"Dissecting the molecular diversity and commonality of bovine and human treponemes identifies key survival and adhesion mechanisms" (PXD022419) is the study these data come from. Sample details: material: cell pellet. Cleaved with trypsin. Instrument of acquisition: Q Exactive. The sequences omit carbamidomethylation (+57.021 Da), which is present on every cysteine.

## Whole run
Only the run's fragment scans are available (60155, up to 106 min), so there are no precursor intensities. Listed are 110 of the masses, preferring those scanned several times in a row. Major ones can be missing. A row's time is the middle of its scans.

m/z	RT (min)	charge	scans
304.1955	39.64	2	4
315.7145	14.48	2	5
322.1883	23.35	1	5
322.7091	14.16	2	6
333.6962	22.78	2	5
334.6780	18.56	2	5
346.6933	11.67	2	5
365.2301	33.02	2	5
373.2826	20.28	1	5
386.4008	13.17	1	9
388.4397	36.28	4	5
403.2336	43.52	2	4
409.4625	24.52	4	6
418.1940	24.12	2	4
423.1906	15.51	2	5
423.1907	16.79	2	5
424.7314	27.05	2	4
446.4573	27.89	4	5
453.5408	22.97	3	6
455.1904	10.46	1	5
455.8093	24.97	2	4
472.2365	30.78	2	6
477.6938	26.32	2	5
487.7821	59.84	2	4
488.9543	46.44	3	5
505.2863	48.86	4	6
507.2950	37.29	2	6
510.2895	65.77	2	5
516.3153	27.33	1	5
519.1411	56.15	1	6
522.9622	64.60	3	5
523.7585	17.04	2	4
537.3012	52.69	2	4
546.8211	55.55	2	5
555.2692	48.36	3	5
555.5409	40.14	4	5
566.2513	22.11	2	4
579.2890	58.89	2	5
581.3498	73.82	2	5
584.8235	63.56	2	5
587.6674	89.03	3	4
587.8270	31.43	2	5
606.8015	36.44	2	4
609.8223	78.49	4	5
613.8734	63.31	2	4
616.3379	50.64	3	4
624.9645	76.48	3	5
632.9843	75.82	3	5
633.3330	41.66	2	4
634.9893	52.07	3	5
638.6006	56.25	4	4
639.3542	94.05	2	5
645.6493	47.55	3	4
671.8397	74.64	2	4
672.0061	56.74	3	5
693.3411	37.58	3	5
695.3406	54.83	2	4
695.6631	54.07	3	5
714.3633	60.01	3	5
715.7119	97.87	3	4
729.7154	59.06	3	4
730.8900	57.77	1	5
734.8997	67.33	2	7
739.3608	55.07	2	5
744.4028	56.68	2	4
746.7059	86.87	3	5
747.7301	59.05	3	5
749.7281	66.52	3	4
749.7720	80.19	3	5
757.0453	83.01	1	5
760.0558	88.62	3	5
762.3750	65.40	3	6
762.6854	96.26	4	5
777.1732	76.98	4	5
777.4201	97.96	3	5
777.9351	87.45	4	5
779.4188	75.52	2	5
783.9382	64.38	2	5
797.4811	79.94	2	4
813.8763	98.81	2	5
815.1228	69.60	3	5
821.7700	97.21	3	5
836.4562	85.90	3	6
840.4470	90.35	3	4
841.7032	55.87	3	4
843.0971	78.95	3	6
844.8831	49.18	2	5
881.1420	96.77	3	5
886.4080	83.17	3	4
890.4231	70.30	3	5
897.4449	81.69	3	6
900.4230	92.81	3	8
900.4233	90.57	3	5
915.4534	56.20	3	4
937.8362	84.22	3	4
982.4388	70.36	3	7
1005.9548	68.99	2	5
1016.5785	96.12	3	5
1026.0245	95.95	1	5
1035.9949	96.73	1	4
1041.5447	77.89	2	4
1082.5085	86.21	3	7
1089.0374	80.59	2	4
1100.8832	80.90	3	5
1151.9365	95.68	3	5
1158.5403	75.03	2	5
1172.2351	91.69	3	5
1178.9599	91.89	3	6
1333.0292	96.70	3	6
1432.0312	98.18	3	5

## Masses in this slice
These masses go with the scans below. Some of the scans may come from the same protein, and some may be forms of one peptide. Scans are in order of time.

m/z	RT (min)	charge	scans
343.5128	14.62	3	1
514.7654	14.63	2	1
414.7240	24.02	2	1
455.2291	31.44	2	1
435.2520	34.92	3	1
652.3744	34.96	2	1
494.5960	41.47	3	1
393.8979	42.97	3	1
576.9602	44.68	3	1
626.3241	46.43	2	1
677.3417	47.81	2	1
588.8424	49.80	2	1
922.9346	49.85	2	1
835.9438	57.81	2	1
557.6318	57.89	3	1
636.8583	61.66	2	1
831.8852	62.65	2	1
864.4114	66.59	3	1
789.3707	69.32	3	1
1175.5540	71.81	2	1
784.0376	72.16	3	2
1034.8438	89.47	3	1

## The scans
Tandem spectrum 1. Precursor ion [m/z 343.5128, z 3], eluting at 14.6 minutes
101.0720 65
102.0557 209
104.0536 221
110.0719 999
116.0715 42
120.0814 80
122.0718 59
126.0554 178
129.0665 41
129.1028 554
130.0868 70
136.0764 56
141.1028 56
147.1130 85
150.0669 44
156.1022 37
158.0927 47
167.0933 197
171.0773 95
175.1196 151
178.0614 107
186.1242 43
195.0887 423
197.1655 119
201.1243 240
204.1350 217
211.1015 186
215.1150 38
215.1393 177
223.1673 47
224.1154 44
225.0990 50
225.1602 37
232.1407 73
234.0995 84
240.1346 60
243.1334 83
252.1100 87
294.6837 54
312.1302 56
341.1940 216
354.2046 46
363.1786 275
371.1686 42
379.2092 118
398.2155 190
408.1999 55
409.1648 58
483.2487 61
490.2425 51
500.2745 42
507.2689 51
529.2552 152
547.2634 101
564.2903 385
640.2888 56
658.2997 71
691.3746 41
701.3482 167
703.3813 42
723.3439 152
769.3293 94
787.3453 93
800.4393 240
Annotated peaks:
102.06  imm(E)
104.05  imm(M)
110.07  imm(H)
129.10  y1-H2O
130.09  y1-NH3
147.11  y1
186.12  y2-H2O
204.14  y2
225.16  b2-NH3
252.11  int(GHG)
341.19  y3
354.20  b3-NH3
398.22  y4
483.25  b4-NH3
500.27  b4
529.26  y5
640.29  y6-H2O
658.30  y6
769.33  y7-H2O
787.35  y7
Matches:
1. KLEEMGHGK [high]
From: Glutathione hydrolase proenzyme (ggt, A0A0B7GPJ9, Treponema phagedenis)
Probably co-isolated: QSGGHGQFGR [z=3] - y1 175.12, y2 232.14, y3 379.21, y4 507.27, y5 564.29, y6 701.35

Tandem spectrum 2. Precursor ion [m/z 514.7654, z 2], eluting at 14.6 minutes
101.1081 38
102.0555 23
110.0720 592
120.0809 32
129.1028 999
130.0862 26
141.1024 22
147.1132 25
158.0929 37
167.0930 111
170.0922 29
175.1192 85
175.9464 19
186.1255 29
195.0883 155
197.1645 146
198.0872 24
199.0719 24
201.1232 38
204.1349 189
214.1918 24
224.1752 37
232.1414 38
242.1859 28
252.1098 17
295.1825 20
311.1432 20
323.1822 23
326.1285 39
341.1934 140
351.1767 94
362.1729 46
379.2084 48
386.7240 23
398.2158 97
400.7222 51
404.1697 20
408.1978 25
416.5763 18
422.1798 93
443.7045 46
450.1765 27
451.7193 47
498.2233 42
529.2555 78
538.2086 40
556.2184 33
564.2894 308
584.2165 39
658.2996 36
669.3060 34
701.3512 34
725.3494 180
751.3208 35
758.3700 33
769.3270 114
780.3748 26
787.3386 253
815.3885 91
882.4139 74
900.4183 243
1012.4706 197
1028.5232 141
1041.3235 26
Same neutral mass as scan 1, in a different charge state and at about the same time. Shared peaks include that scan's y1, y2, y3, y4, y5, y6 and y7.
Annotated peaks:
101.11  a1
102.06  imm(E)
110.07  imm(H)
129.10  y1-H2O
130.09  y1-NH3
147.11  y1
186.13  y2-H2O
204.13  y2
214.19  a2
224.18  b2-H2O
242.19  b2
252.11  int(GHG)
323.18  y3-H2O
326.13  int(MGH)
341.19  y3
398.22  y4
529.26  y5
658.30  y6
769.33  y7-H2O
787.34  y7
882.41  b8
900.42  y8
1028.52  precursor
Matches:
1. KLEEMGHGK [high]
From: Glutathione hydrolase proenzyme (ggt, A0A0B7GPJ9, Treponema phagedenis)
Probably co-isolated: QSGGHGQFGR [z=2] - y1 175.12, y2 232.14, y3 379.21, y5 564.29, y6 701.35, y7 758.37, y8 815.39

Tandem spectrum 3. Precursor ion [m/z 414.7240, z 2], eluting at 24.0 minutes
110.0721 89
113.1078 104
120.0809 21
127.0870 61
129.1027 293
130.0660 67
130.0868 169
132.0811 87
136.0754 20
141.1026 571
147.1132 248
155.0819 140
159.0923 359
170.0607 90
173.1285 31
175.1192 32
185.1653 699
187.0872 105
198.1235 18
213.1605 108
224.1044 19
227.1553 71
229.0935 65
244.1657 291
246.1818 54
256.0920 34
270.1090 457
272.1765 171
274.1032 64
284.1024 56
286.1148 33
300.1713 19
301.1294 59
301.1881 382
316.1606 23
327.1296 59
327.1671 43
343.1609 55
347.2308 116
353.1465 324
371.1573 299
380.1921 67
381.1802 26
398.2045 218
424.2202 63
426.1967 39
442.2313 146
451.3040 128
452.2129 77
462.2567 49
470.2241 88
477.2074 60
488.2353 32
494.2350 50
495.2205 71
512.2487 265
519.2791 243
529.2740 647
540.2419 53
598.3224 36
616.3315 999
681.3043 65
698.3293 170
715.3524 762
Annotated peaks:
129.10  y1-H2O
130.09  y1-NH3
147.11  y1
159.09  imm(W)
244.17  y2
272.18  a2
286.11  int(NNG)
300.17  b2
301.19  y3
398.20  y4-NH3
512.25  y5-NH3
529.27  y5
698.33  y6-NH3
715.35  y6
Matches:
1. IWNNGPK [high]
From: Glutathione hydrolase proenzyme (ggt, A0A0B7GPJ9, Treponema phagedenis)
Probably co-isolated: IVPGDTVK [z=2] - b2 213.16, y2 246.18, y3 347.23, y4 462.26, y5 519.28, y6 616.33

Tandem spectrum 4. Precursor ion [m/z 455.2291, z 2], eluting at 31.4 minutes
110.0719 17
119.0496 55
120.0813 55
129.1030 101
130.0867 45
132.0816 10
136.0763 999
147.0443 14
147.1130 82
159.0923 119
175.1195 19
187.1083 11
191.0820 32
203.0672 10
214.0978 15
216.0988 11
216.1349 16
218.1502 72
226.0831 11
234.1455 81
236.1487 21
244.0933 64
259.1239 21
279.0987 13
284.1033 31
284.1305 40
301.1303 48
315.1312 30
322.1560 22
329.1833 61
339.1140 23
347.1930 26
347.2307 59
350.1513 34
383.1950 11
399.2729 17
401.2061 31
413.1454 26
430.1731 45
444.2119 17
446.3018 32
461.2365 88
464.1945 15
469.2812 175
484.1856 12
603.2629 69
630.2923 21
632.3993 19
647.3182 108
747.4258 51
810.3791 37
Annotated peaks:
129.10  y1-H2O
130.09  y1-NH3
136.08  imm(Y)
147.11  y1
159.09  imm(W)
216.10  int(NE-CO)
218.15  y2
226.08  int(NE-H2O)
244.09  int(NE)
301.13  int(WN)
315.13  int(NEA)
322.16  int(YW-CO)
329.18  y3-H2O
347.19  y3
350.15  int(YW)
430.17  int(WNE)
444.21  y4-NH3
461.24  y4
464.19  int(YWN)
630.29  y5-NH3
647.32  y5
810.38  y6
Matches:
1. VYWNEAK [high]
From: Glutathione hydrolase proenzyme (ggt, A0A0B7GPJ9, Treponema phagedenis)

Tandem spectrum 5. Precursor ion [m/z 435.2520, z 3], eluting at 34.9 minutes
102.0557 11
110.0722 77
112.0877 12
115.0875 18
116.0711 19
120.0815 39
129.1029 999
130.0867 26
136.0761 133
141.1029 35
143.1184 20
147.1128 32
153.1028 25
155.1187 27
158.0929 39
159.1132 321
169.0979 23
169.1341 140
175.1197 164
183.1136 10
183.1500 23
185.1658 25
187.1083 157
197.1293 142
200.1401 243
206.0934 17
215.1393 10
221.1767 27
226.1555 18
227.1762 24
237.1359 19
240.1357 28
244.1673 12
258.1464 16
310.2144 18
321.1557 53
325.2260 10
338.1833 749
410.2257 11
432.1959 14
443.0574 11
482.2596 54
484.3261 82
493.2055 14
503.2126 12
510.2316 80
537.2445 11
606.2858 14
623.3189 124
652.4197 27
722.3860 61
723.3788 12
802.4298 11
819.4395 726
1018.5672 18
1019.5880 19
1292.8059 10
Annotated peaks:
112.09  imm(R-NH3)
136.08  imm(Y)
158.09  y1-NH3
159.11  a2
169.10  b2-H2O
169.13  int(PV-CO)
175.12  y1
187.11  b2
197.13  int(PV)
200.14  int(AK)
226.16  int(KP)
240.14  int(SVA-H2O)
258.15  int(SVA)
310.21  int(PVI)
321.16  y2-NH3
325.23  int(KPV)
338.18  y2
410.23  y7^2+
482.26  int(PVIGD)
493.21  y4-NH3
510.23  y4
606.29  y5-NH3
623.32  y5
722.39  y6
819.44  y7
1018.57  y9
Matches:
1. VSVAKPVIGDYR [high]
From: Glutathione hydrolase proenzyme (ggt, A0A0B7GPJ9, Treponema phagedenis)

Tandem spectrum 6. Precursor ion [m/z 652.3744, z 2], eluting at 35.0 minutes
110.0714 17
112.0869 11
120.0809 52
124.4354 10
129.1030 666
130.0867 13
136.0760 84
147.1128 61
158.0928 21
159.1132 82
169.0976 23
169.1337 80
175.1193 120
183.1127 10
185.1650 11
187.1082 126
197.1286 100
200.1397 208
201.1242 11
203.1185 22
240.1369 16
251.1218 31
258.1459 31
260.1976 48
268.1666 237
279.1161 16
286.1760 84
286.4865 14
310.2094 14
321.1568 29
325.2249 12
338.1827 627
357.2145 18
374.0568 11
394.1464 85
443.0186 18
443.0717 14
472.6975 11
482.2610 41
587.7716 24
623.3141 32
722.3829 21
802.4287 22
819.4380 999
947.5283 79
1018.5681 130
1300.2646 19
Same neutral mass as scan 5, in a different charge state and at about the same time. Recurring here: that scan's b2, y1, y2, y5, y6, y7 and y9.
Annotated peaks:
112.09  imm(R-NH3)
136.08  imm(Y)
158.09  y1-NH3
159.11  a2
169.10  b2-H2O
169.13  int(PV-CO)
175.12  y1
187.11  b2
197.13  int(PV)
200.14  int(AK)
258.15  int(SVA)
268.17  b3-H2O
286.18  b3
321.16  y2-NH3
325.22  int(KPV)
338.18  y2
357.21  b4
482.26  int(PVIGD)
623.31  y5
722.38  y6
819.44  y7
947.53  y8
1018.57  y9
Matches:
1. VSVAKPVIGDYR [high]
From: Glutathione hydrolase proenzyme (ggt, A0A0B7GPJ9, Treponema phagedenis)

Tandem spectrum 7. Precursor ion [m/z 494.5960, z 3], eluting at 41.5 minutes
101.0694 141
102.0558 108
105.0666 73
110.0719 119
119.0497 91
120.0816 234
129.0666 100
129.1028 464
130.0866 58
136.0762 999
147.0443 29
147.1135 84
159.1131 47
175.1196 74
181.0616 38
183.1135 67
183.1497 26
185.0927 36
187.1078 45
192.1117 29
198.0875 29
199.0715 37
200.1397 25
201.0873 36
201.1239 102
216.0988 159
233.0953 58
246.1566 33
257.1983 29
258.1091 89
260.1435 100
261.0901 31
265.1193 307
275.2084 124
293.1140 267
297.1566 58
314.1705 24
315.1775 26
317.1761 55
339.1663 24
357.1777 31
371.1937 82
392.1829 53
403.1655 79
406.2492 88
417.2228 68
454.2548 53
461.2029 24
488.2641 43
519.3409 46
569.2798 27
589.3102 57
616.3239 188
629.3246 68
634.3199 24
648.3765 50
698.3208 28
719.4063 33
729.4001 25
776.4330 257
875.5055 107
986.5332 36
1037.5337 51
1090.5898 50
Annotated peaks:
102.06  imm(E)
129.07  int(GA)
129.10  y1-H2O
130.09  y1-NH3
136.08  imm(Y)
147.11  y1
159.11  int(VS-CO)
187.11  int(VS)
198.09  int(SQ-H2O)
201.09  int(AE)
216.10  int(SQ)
257.20  y2-H2O
258.11  int(GAE)
260.14  int(MK)
265.12  a2
275.21  y2
293.11  b2
314.17  int(AEI)
357.18  int(VGAE)
371.19  int(GAEI)
392.18  b3
406.25  y3
461.20  b4-H2O
648.38  y5
719.41  y6
776.43  y7
875.51  y8
986.53  y9-NH3
1090.59  y10
Matches:
1. YEVSQVGAEIMKK [high]
From: Glutathione hydrolase proenzyme (ggt, A0A0B7GPJ9, Treponema phagedenis)

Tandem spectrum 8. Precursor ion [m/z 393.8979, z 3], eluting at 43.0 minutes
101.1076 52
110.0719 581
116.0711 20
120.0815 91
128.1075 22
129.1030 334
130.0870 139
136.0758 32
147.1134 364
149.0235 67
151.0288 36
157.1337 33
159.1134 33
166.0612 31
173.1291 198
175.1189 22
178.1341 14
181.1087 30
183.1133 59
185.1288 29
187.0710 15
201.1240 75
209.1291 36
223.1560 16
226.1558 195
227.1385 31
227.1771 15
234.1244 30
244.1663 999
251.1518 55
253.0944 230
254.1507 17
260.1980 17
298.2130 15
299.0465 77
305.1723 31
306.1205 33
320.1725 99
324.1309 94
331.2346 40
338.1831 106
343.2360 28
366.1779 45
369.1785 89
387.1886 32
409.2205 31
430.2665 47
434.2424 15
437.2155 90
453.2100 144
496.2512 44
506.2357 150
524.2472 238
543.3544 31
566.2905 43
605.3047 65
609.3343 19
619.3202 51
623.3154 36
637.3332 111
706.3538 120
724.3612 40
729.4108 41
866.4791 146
Annotated peaks:
101.11  imm(K)
110.07  imm(H)
129.10  y1-H2O
130.09  y1-NH3
147.11  y1
157.13  int(AI-CO)
173.13  a2
183.11  b2-H2O
185.13  int(AI)
187.07  int(DA)
201.12  b2
223.16  int(LH-CO)
226.16  y2-H2O
227.14  y2-NH3
244.17  y2
251.15  int(LH)
253.09  int(HD)
320.17  int(SLH-H2O)
324.13  int(HDA)
338.18  int(SLH)
343.24  y3
366.18  int(LHD)
387.19  int(DAIS)
430.27  y4
437.22  int(LHDA)
453.21  int(SLHD)
543.35  y5
566.29  b5
609.33  a6
619.32  b6-H2O
637.33  b6
729.41  y7
866.48  y8
Matches:
1. LSLHDAISVPK [high]
From: Glutathione hydrolase proenzyme (ggt, A0A0B7GPJ9, Treponema phagedenis)

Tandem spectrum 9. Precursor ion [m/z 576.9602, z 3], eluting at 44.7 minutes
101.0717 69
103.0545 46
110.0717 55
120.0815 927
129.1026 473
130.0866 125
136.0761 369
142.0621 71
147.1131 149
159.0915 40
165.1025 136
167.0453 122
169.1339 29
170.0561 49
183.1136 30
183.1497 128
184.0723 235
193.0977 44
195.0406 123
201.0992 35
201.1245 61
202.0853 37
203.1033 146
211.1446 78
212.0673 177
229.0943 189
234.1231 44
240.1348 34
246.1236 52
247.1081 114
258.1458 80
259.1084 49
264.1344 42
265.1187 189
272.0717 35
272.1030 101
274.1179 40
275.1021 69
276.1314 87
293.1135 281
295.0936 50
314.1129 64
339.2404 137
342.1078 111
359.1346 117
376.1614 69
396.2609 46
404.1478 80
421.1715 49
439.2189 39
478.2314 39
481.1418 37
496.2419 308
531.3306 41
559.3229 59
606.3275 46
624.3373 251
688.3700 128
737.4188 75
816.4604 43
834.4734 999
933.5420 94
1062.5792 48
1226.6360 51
Annotated peaks:
101.07  imm(Q)
120.08  imm(F)
129.10  y1-H2O
130.09  y1-NH3
136.08  imm(Y)
147.11  y1
183.15  int(PL-CO)
201.10  a2
211.14  int(PL)
212.07  b2-NH3
229.09  b2
258.15  y2-H2O
265.12  int(YE-CO)
275.10  int(YE-H2O)
293.11  int(YE)
339.24  int(PLK)
359.13  b3-NH3
376.16  b3
396.26  int(PLKG)
421.17  int(QYE)
439.22  y3
478.23  y4-H2O
496.24  y4
559.32  int(PLKGY)
606.33  y5-H2O
624.34  y5
688.37  int(PLKGYE)
737.42  y6
816.46  y7-H2O
834.47  y7
933.54  y8
1062.58  y9
Matches:
1. NNFQYEVPLKGYEK [high]
From: Glutathione hydrolase proenzyme (ggt, A0A0B7GPJ9, Treponema phagedenis)

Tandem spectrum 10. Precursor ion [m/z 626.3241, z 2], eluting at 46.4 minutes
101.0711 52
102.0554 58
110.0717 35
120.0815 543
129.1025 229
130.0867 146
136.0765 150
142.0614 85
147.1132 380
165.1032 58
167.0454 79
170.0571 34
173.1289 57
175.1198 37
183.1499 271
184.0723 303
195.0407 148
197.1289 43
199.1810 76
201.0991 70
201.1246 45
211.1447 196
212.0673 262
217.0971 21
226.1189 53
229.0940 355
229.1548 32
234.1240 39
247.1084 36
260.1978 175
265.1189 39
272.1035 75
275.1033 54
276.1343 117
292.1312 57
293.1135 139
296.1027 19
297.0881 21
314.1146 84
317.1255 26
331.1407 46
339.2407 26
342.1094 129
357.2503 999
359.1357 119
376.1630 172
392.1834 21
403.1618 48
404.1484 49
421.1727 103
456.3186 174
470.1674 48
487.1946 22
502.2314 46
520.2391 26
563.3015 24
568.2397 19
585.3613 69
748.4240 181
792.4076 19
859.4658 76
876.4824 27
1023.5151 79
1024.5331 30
Relative to scan 9, the neutral mass is about 477.23 Da lighter. Shared peaks include that scan's b2, b3 and y1. Moved by the same mass: that scan's y6 to 260.20 (y2 here), y7 to 357.25 (y3 here), y8 to 456.32 (y4 here), y9 to 585.36 (y5 here).
Annotated peaks:
101.07  imm(Q)
102.06  imm(E)
120.08  imm(F)
129.10  y1-H2O
130.09  y1-NH3
136.08  imm(Y)
147.11  y1
183.15  int(PL-CO)
197.13  int(VP)
201.10  a2
211.14  int(PL)
212.07  b2-NH3
229.09  b2
260.20  y2
265.12  int(YE-CO)
275.10  int(YE-H2O)
276.13  int(FQ)
292.13  int(QY)
293.11  int(YE)
339.24  y3-H2O
357.25  y3
359.14  b3-NH3
376.16  b3
392.18  int(YEV)
403.16  int(QYE-H2O)
421.17  int(QYE)
456.32  y4
487.19  b4-NH3
520.24  int(QYEV)
568.24  int(FQYE)
585.36  y5
748.42  y6
859.47  y7-NH3
876.48  y7
Matches:
1. NNFQYEVPLK [high]
From: Glutathione hydrolase proenzyme (ggt, A0A0B7GPJ9, Treponema phagedenis)

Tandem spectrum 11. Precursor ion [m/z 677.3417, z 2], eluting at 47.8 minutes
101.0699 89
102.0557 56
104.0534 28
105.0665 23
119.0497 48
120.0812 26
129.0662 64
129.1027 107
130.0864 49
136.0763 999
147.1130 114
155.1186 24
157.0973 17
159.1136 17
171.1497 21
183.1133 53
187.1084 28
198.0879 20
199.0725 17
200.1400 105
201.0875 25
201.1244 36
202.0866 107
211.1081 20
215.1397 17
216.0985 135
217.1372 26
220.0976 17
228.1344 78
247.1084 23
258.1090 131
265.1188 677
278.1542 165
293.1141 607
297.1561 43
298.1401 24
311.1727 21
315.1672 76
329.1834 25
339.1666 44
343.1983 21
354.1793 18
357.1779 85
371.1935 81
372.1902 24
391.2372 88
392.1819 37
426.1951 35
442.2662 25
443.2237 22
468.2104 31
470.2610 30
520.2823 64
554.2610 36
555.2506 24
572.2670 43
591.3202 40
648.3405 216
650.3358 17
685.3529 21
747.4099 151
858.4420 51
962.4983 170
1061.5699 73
Against scan 7, the neutral mass is about 128.10 Da lighter. The peaks in common include that scan's b2, b3 and y1. Moved by the same mass: scan 7's y3 to 278.15 (y2 here), y5 to 520.28 (y4 here), y6 to 591.32 (y5 here), y7 to 648.34 (y6 here), y8 to 747.41 (y7 here).
Annotated peaks:
101.07  imm(Q)
102.06  imm(E)
104.05  imm(M)
129.07  int(GA)
129.10  y1-H2O
130.09  y1-NH3
136.08  imm(Y)
147.11  y1
157.10  int(VG)
159.11  int(VS-CO)
187.11  int(VS)
198.09  int(SQ-H2O)
200.14  int(QV-CO)
201.09  int(AE)
216.10  int(SQ)
228.13  int(QV)
258.11  int(GAE)
265.12  a2
278.15  y2
293.11  b2
297.16  int(VSQ-H2O)
315.17  int(VSQ)
357.18  int(VGAE)
371.19  int(GAEI)
372.19  int(SQVG)
391.24  y3
392.18  b3
520.28  y4
591.32  y5
648.34  y6
747.41  y7
858.44  y8-NH3
962.50  y9
1061.57  y10
Matches:
1. YEVSQVGAEIMK [high]
From: Glutathione hydrolase proenzyme (ggt, A0A0B7GPJ9, Treponema phagedenis)

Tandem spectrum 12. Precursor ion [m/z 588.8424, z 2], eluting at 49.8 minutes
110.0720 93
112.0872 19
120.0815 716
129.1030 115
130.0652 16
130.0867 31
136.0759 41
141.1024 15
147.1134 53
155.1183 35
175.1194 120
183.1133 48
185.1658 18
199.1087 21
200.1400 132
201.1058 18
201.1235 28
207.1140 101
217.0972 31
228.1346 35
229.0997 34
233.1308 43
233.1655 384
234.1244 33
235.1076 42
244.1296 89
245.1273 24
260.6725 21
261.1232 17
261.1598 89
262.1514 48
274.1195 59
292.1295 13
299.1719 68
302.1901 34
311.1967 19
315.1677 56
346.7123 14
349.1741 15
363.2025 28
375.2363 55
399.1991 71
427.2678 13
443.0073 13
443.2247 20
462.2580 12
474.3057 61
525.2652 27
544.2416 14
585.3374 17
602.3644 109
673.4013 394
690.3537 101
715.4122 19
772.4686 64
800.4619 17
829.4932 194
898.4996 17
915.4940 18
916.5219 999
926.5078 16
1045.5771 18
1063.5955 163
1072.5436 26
Annotated peaks:
112.09  imm(R-NH3)
120.08  imm(F)
175.12  y1
183.11  int(IS-H2O)
200.14  int(QV-CO)
201.12  int(IS)
207.11  int(FS-CO)
217.10  int(FS-H2O)
228.13  int(QV)
233.17  a2
235.11  int(FS)
244.13  int(SGV)
245.13  y2-NH3
261.16  b2
262.15  y2
274.12  int(FSG-H2O)
292.13  int(FSG)
299.17  int(VAQ)
315.17  int(SGVA)
375.24  y3
474.31  y4
585.34  y5-NH3
602.36  y5
673.40  y6
772.47  y7
829.49  y8
898.50  b9-NH3
916.52  y9
1045.58  y10-H2O
1063.60  y10
Matches:
1. IFSGVAQVISR [high]
From: Glutathione hydrolase proenzyme (ggt, A0A0B7GPJ9, Treponema phagedenis)

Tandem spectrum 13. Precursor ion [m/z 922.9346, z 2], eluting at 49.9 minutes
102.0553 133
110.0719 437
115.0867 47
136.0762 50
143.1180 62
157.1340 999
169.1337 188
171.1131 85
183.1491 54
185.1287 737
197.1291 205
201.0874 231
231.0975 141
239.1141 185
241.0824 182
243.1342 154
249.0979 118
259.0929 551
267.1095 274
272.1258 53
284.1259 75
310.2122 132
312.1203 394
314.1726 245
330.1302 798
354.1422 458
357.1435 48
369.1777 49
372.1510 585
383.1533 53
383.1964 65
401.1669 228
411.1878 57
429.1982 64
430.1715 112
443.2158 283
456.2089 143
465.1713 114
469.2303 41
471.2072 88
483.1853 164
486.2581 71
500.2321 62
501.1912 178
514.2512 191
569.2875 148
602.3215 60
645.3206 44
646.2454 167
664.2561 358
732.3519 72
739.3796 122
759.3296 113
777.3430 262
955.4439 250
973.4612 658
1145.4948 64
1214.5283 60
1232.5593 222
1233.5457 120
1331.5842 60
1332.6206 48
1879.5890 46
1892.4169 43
Annotated peaks:
102.06  imm(E)
110.07  imm(H)
136.08  imm(Y)
143.12  int(AV-CO)
157.13  a2
169.13  int(PV-CO)
171.11  int(AV)
185.13  b2
197.13  int(PV)
201.09  int(EA)
231.10  int(EE-CO)
239.11  int(HT)
241.08  int(EE-H2O)
243.13  int(IE)
249.10  int(EH-H2O)
259.09  int(EE)
267.11  int(EH)
310.21  int(PVL)
312.12  int(EEA-H2O)
314.17  b3
330.13  int(EEA)
354.14  y3-H2O
357.14  int(SGDP)
369.18  int(GDPV)
372.15  y3
429.20  int(EEAV)
430.17  int(YEH)
443.22  b4
483.19  y4-H2O
486.26  a5
501.19  y4
514.25  b5
602.32  int(PVLYE)
646.25  y5-H2O
664.26  y5
739.38  int(PVLYEH)
759.33  y6-H2O
777.34  y6
955.44  y8-H2O
973.46  y8
1145.49  y10
1214.53  y11-H2O
1232.56  y11
Matches:
1. AIEEAVSGDPVLYEHTD [high]
From: Glutathione hydrolase proenzyme (ggt, A0A0B7GPJ9, Treponema phagedenis)

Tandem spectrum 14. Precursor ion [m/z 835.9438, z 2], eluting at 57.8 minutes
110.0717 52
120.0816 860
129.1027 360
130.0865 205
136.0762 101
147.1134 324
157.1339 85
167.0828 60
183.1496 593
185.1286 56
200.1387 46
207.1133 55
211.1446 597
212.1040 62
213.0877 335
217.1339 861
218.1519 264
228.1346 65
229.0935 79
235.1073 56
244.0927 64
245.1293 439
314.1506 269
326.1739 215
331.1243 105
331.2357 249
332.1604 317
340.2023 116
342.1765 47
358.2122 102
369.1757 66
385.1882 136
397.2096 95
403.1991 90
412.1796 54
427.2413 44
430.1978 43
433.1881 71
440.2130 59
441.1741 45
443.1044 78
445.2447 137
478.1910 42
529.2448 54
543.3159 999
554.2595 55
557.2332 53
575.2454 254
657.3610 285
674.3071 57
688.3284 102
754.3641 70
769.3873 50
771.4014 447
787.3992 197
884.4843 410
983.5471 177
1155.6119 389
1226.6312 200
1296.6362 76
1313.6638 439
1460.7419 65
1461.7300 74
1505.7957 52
Annotated peaks:
120.08  imm(F)
129.10  y1-H2O
130.09  y1-NH3
147.11  y1
157.13  int(LA-CO)
183.15  a2
185.13  int(LA)
200.14  y2-H2O
207.11  int(FS-CO)
211.14  b2
212.10  int(NP)
213.09  int(PD)
217.13  int(PF-CO)
218.15  y2
228.13  int(IN)
229.09  int(NN)
235.11  int(FS)
244.09  int(AGD)
245.13  int(PF)
314.15  int(PFS-H2O)
326.17  int(PDL)
331.12  int(SAGD)
331.24  y3
332.16  int(PFS)
340.20  b3-H2O
342.18  int(INN)
358.21  b3
397.21  int(PDLA)
403.20  int(PFSA)
427.24  b4-H2O
440.21  int(NPDL)
441.17  int(NNPD)
445.24  b4
543.32  y5
575.25  int(PFSAGD)
657.36  y6
688.33  b7
754.36  y7-NH3
769.39  b8-H2O
771.40  y7
787.40  b8
884.48  y8
983.55  y9
1155.61  y11
1226.63  y12
1296.64  y13-NH3
1313.66  y13
1460.74  y14
Matches:
1. LPFSAGDVINNPDLAK [high]
From: Glutathione hydrolase proenzyme (ggt, A0A0B7GPJ9, Treponema phagedenis)

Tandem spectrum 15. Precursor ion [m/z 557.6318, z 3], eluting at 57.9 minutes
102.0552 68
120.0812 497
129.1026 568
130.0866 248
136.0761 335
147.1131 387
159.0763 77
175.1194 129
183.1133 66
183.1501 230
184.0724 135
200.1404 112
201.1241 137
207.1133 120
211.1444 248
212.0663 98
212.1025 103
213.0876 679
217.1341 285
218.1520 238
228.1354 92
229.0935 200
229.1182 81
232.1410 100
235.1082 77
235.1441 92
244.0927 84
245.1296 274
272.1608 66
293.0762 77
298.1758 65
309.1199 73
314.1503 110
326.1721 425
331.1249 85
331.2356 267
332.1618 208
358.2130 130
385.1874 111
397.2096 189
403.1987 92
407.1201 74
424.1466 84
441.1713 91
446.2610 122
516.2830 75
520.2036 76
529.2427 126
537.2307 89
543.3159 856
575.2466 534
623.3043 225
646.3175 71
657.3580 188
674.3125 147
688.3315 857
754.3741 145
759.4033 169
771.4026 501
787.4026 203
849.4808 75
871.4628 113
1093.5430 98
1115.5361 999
The same neutral mass as scan 14, at another charge and at about the same time. Shared peaks include that scan's b7, b8, y1, y2, y3, y5, y6 and y7.
Annotated peaks:
120.08  imm(F)
129.10  y1-H2O
130.09  y1-NH3
147.11  y1
183.15  a2
200.14  y2-H2O
201.12  y2-NH3
211.14  b2
218.15  y2
244.09  int(AGD)
272.16  y5^2+
314.15  int(PFS-H2O)
326.17  int(PDL)
331.12  int(SAGD)
331.24  y3
332.16  int(PFS)
358.21  b3
397.21  int(PDLA)
403.20  int(PFSA)
441.17  int(NNPD)
446.26  y4
516.28  b5
543.32  y5
575.25  int(PFSAGD)
657.36  y6
688.33  b7
754.37  y7-NH3
759.40  a8
771.40  y7
787.40  b8
Matches:
1. LPFSAGDVINNPDLAK [high]
From: Glutathione hydrolase proenzyme (ggt, A0A0B7GPJ9, Treponema phagedenis)

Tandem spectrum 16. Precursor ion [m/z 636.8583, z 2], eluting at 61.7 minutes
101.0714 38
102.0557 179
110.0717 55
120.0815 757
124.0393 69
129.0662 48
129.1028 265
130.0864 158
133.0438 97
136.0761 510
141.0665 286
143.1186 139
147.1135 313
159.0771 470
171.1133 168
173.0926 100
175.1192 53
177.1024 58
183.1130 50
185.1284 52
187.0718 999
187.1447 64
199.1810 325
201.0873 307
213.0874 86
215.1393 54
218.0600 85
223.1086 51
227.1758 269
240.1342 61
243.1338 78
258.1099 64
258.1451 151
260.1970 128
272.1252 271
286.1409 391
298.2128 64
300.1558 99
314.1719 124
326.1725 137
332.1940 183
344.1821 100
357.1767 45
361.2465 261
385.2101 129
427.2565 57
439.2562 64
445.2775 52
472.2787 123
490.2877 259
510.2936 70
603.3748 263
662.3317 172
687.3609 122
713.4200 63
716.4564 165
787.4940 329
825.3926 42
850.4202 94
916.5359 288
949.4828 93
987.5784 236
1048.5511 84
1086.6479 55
Annotated peaks:
102.06  imm(E)
129.10  y1-H2O
130.09  y1-NH3
143.12  int(VA-CO)
147.11  y1
159.08  a2
171.11  int(VA)
173.09  int(AE-CO)
185.13  int(AL)
187.07  b2
187.14  int(TL-CO)
199.18  int(LI-CO)
201.09  int(AE)
215.14  int(TL)
227.18  int(LI)
243.13  int(IE)
258.15  a3
260.20  y2
272.13  int(AEA)
286.14  b3
298.21  int(ALI)
300.16  int(EVA)
314.17  int(EAL)
326.17  int(IET-H2O)
344.18  int(IET)
357.18  b4
361.25  y3
385.21  int(AEAL)
427.26  int(EALI)
472.28  y4-H2O
490.29  y4
603.37  y5
716.46  y6
787.49  y7
916.54  y8
987.58  y9
1086.65  y10
Matches:
1. GEVAEALIETLK [high]
From: Glutathione hydrolase proenzyme (ggt, A0A0B7GPJ9, Treponema phagedenis)

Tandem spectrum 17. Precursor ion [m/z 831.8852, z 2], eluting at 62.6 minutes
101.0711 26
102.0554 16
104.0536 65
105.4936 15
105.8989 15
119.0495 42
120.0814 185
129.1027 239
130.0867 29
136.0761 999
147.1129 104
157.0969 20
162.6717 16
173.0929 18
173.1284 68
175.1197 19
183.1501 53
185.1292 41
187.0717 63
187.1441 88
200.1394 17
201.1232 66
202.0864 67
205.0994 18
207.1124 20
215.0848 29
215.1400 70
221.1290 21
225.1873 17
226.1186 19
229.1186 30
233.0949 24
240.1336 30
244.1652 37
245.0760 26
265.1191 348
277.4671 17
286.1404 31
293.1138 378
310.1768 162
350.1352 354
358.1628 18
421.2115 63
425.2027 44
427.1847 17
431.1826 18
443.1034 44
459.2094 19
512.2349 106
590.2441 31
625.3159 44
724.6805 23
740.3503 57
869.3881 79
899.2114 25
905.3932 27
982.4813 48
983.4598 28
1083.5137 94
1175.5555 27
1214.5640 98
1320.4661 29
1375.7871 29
Annotated peaks:
102.06  imm(E)
104.05  imm(M)
129.10  y1-H2O
130.09  y1-NH3
136.08  imm(Y)
147.11  y1
157.10  int(GV)
173.13  int(LS-CO)
187.07  int(EG)
187.14  int(TL-CO)
201.12  int(LS)
205.10  int(MT-CO)
215.08  int(MT-H2O)
215.14  int(TL)
229.12  int(DL)
233.09  int(MT)
245.08  int(ED)
265.12  a2
286.14  int(EGV)
293.11  b2
310.18  y2
350.14  b3
358.16  int(LED)
425.20  y3
459.21  int(TLED)
512.23  y4
625.32  y5
740.35  y6
869.39  y7
982.48  y8
1083.51  y9
1214.56  y10
Matches:
1. YEGVMTLEDLSDYK [high]
From: Glutathione hydrolase proenzyme (ggt, A0A0B7GPJ9, Treponema phagedenis)

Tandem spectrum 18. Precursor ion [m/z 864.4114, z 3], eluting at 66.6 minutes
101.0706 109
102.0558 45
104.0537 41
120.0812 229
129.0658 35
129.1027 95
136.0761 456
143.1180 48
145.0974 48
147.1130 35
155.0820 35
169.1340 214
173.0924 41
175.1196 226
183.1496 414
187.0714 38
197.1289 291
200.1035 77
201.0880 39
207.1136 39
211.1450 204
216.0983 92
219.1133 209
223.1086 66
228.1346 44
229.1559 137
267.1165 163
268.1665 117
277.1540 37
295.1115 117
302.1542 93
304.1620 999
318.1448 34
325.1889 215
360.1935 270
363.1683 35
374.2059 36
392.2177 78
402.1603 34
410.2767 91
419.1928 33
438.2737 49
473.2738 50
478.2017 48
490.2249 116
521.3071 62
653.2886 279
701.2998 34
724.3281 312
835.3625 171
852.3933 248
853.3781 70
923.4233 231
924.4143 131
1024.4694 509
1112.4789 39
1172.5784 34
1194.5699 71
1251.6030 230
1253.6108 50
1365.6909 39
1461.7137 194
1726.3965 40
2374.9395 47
Annotated peaks:
101.07  imm(Q)
102.06  imm(E)
104.05  imm(M)
120.08  imm(F)
136.08  imm(Y)
145.10  int(TA-CO)
155.08  int(TA-H2O)
169.13  int(VP-CO)
173.09  int(TA)
175.12  y1
183.15  int(PL-CO)
187.07  int(AD)
197.13  int(VP)
200.10  int(AQ)
211.15  int(PL)
216.10  int(TN)
228.13  int(LGG)
267.12  a2
268.17  int(PLG)
295.11  b2
304.16  y2
318.14  y5-H2O^2+
325.19  int(PLGG)
363.17  int(TNF)
402.16  y3-NH3
419.19  y3
438.27  int(PLGGL)
490.22  y4
653.29  y5
724.33  y6
835.36  y7-NH3
852.39  y7
923.42  y8
1024.47  y9
1112.48  b10-H2O
1194.57  y11
1251.60  y12
Matches:
1. YMADTNFTSVPLGGLTAQAYADER [high]
From: Glutathione hydrolase proenzyme (ggt, A0A0B7GPJ9, Treponema phagedenis)

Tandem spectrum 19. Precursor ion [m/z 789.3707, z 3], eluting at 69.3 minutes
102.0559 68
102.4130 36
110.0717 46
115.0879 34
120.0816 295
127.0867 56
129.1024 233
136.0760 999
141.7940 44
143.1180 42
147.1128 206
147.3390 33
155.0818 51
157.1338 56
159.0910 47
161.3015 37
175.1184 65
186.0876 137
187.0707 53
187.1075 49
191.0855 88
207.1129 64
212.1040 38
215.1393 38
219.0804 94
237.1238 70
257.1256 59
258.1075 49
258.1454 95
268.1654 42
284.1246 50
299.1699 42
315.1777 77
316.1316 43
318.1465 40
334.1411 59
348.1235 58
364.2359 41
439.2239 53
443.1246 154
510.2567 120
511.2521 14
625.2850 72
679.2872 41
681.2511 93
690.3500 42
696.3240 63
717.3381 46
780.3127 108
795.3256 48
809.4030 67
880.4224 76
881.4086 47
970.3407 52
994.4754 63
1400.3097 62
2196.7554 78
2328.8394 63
Annotated peaks:
102.06  imm(E)
120.08  imm(F)
129.10  y1-H2O
136.08  imm(Y)
147.11  y1
155.08  b2-CH4SO
186.09  int(AN)
187.07  int(EG)
187.11  int(VS)
191.09  a2
219.08  b2
257.13  int(AAN)
258.11  int(ADA)
258.15  y2-H2O
284.12  b3-CH4SO
299.17  int(NAI)
316.13  int(EGF-H2O)
334.14  int(EGF)
348.12  b3
439.22  y3
510.26  y4
625.29  y5
679.29  y6-NH3
681.25  b6
696.32  y6
780.31  b7
809.40  y7
994.48  y9
Matches:
1. M[Oxidation]AEEGFVVSTYAANAIADAYEK [high]
From: Glutathione hydrolase proenzyme (ggt, A0A0B7GPJ9, Treponema phagedenis)

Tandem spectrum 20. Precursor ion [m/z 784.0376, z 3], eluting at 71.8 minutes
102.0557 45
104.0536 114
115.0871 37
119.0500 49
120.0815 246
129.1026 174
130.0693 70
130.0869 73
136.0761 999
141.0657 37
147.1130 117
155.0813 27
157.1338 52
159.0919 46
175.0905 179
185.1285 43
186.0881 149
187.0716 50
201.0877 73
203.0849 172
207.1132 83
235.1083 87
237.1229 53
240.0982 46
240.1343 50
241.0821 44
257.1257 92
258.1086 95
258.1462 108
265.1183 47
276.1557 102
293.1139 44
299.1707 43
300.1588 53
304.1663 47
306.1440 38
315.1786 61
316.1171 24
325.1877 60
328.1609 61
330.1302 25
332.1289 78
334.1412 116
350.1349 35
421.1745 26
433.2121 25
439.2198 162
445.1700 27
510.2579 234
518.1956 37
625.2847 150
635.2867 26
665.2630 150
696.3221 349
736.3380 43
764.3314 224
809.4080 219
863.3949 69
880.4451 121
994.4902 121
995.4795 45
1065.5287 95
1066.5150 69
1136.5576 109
Relative to scan 19, the neutral mass is about 16.00 Da lighter. Recurring here: scan 19's y1, y3, y4, y5, y6, y7 and y9. Shifted by that mass: scan 19's b2 to 203.08, b3 to 332.13, b6 to 665.26, b7 to 764.33.
Annotated peaks:
102.06  imm(E)
104.05  imm(M)
120.08  imm(F)
129.10  y1-H2O
130.07  y2-NH3^2+
130.09  y1-NH3
136.08  imm(Y)
147.11  y1
157.13  int(AI-CO)
175.09  a2
185.13  int(AI)
186.09  int(AN)
187.07  int(EG)
201.09  int(AE)
203.08  b2
207.11  int(YA-CO)
235.11  int(YA)
237.12  int(TY-CO)
257.13  int(AAN)
258.11  int(ADA)
258.15  y2-H2O
265.12  int(TY)
276.16  y2
293.11  int(YE)
299.17  int(NAI)
300.16  int(IAD)
304.17  int(GFV)
306.14  int(YAA)
316.12  int(EEG)
328.16  int(AANA)
330.13  int(AEE)
332.13  b3
334.14  int(EGF)
350.13  int(DAY)
421.17  int(ADAY)
433.21  int(EGFV)
439.22  y3
510.26  y4
518.20  b5
625.28  y5
665.26  b6
696.32  y6
736.34  a7
764.33  b7
809.41  y7
863.39  b8
880.45  y8
994.49  y9
1065.53  y10
1136.56  y11
Matches:
1. MAEEGFVVSTYAANAIADAYEK [high]
From: Glutathione hydrolase proenzyme (ggt, A0A0B7GPJ9, Treponema phagedenis)

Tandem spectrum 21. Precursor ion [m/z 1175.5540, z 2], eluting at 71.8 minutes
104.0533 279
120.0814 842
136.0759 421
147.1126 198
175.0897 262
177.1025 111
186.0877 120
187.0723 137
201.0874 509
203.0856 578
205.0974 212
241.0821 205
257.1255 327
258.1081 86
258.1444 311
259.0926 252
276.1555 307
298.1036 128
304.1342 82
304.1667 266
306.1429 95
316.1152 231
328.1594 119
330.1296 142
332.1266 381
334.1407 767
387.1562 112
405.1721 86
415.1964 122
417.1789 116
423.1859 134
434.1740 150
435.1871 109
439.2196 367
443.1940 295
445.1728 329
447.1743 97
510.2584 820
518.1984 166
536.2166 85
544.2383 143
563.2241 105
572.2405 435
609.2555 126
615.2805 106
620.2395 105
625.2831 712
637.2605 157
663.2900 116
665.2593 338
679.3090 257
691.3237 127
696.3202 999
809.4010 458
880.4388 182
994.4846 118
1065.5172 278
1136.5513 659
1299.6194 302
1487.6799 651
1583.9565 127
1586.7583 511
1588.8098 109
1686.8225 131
The same neutral mass as scan 20, in a different charge state and at about the same time. The peaks in common include scan 20's y4, y5, y6, y7, y8, y9, y10 and y11.
Annotated peaks:
104.05  imm(M)
120.08  imm(F)
136.08  imm(Y)
147.11  y1
175.09  a2
177.10  int(GF-CO)
186.09  int(AN)
187.07  int(EG)
201.09  int(AE)
203.09  b2
205.10  int(GF)
241.08  int(EE-H2O)
257.13  int(AAN)
258.11  int(ADA)
258.14  y2-H2O
259.09  int(EE)
276.16  y2
298.10  int(EEG-H2O)
304.13  a3
304.17  int(GFV)
306.14  int(YAA)
316.12  int(EEG)
328.16  int(AANA)
330.13  int(AEE)
332.13  b3
334.14  int(EGF)
423.19  int(STYA)
439.22  y3
510.26  y4
518.20  b5
625.28  y5
637.26  a6
665.26  b6
696.32  y6
809.40  y7
880.44  y8
994.48  y9
1065.52  y10
1136.55  y11
1299.62  y12
1487.68  y14
1586.76  y15
Matches:
1. MAEEGFVVSTYAANAIADAYEK [high]
From: Glutathione hydrolase proenzyme (ggt, A0A0B7GPJ9, Treponema phagedenis)

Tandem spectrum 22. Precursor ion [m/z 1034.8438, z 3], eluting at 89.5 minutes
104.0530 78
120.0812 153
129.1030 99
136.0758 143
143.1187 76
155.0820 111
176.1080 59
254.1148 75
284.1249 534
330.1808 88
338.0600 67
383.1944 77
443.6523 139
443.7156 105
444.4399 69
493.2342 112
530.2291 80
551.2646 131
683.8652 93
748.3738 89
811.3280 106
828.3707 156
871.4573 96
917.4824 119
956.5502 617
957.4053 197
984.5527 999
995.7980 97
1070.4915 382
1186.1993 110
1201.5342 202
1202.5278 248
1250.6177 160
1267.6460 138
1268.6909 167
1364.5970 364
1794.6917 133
Annotated peaks:
104.05  imm(M)
136.08  imm(Y)
155.08  int(PG)
284.12  int(PGE)
383.19  int(PGEV)
551.26  y5
683.87  b14^2+
811.33  y7-NH3
828.37  y7
871.46  b9
956.55  a10
957.41  y8
984.55  b10
1070.49  y9
1201.53  y10
1202.53  y10 M+1
1250.62  b13-NH3
1267.65  b13
1364.60  y11
Matches:
1. IREGGLSSAIPGEVAGMLYMLENYGTMSR [fairly high]
From: Glutathione hydrolase proenzyme (ggt, A0A0B7GPJ9, Treponema phagedenis)

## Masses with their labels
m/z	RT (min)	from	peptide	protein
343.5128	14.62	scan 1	KLEEMGHGK	ggt
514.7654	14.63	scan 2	KLEEMGHGK	ggt
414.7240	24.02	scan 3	IWNNGPK	ggt
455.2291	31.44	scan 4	VYWNEAK	ggt
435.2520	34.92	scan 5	VSVAKPVIGDYR	ggt
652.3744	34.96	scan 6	VSVAKPVIGDYR	ggt
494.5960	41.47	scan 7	YEVSQVGAEIMKK	ggt
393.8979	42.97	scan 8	LSLHDAISVPK	ggt
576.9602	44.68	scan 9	NNFQYEVPLKGYEK	ggt
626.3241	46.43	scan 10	NNFQYEVPLK	ggt
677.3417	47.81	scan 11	YEVSQVGAEIMK	ggt
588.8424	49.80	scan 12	IFSGVAQVISR	ggt
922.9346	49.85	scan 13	AIEEAVSGDPVLYEHTD	ggt
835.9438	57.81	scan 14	LPFSAGDVINNPDLAK	ggt
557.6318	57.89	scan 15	LPFSAGDVINNPDLAK	ggt
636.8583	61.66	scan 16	GEVAEALIETLK	ggt
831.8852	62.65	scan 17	YEGVMTLEDLSDYK	ggt
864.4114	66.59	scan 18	YMADTNFTSVPLGGLTAQAYADER	ggt
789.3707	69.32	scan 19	M[Oxidation]AEEGFVVSTYAANAIADAYEK	ggt
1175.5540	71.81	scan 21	MAEEGFVVSTYAANAIADAYEK	ggt
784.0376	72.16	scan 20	MAEEGFVVSTYAANAIADAYEK	ggt
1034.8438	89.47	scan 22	IREGGLSSAIPGEVAGMLYMLENYGTMSR	ggt

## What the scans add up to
- Scans 1, 2, 3, 4, 5, 6, 7, 8, 9, 10, 11, 12, 13, 14, 15, 16, 17, 18, 19, 20, 21 and 22: 17 peptides of Glutathione hydrolase proenzyme (ggt, A0A0B7GPJ9, Treponema phagedenis). These scans cover residues 75-87, 156-184, 194-215, 225-247, 263-274, 276-301, 358-381, 389-405, 493-503, 509-540 and 550-558 of its 593 residues.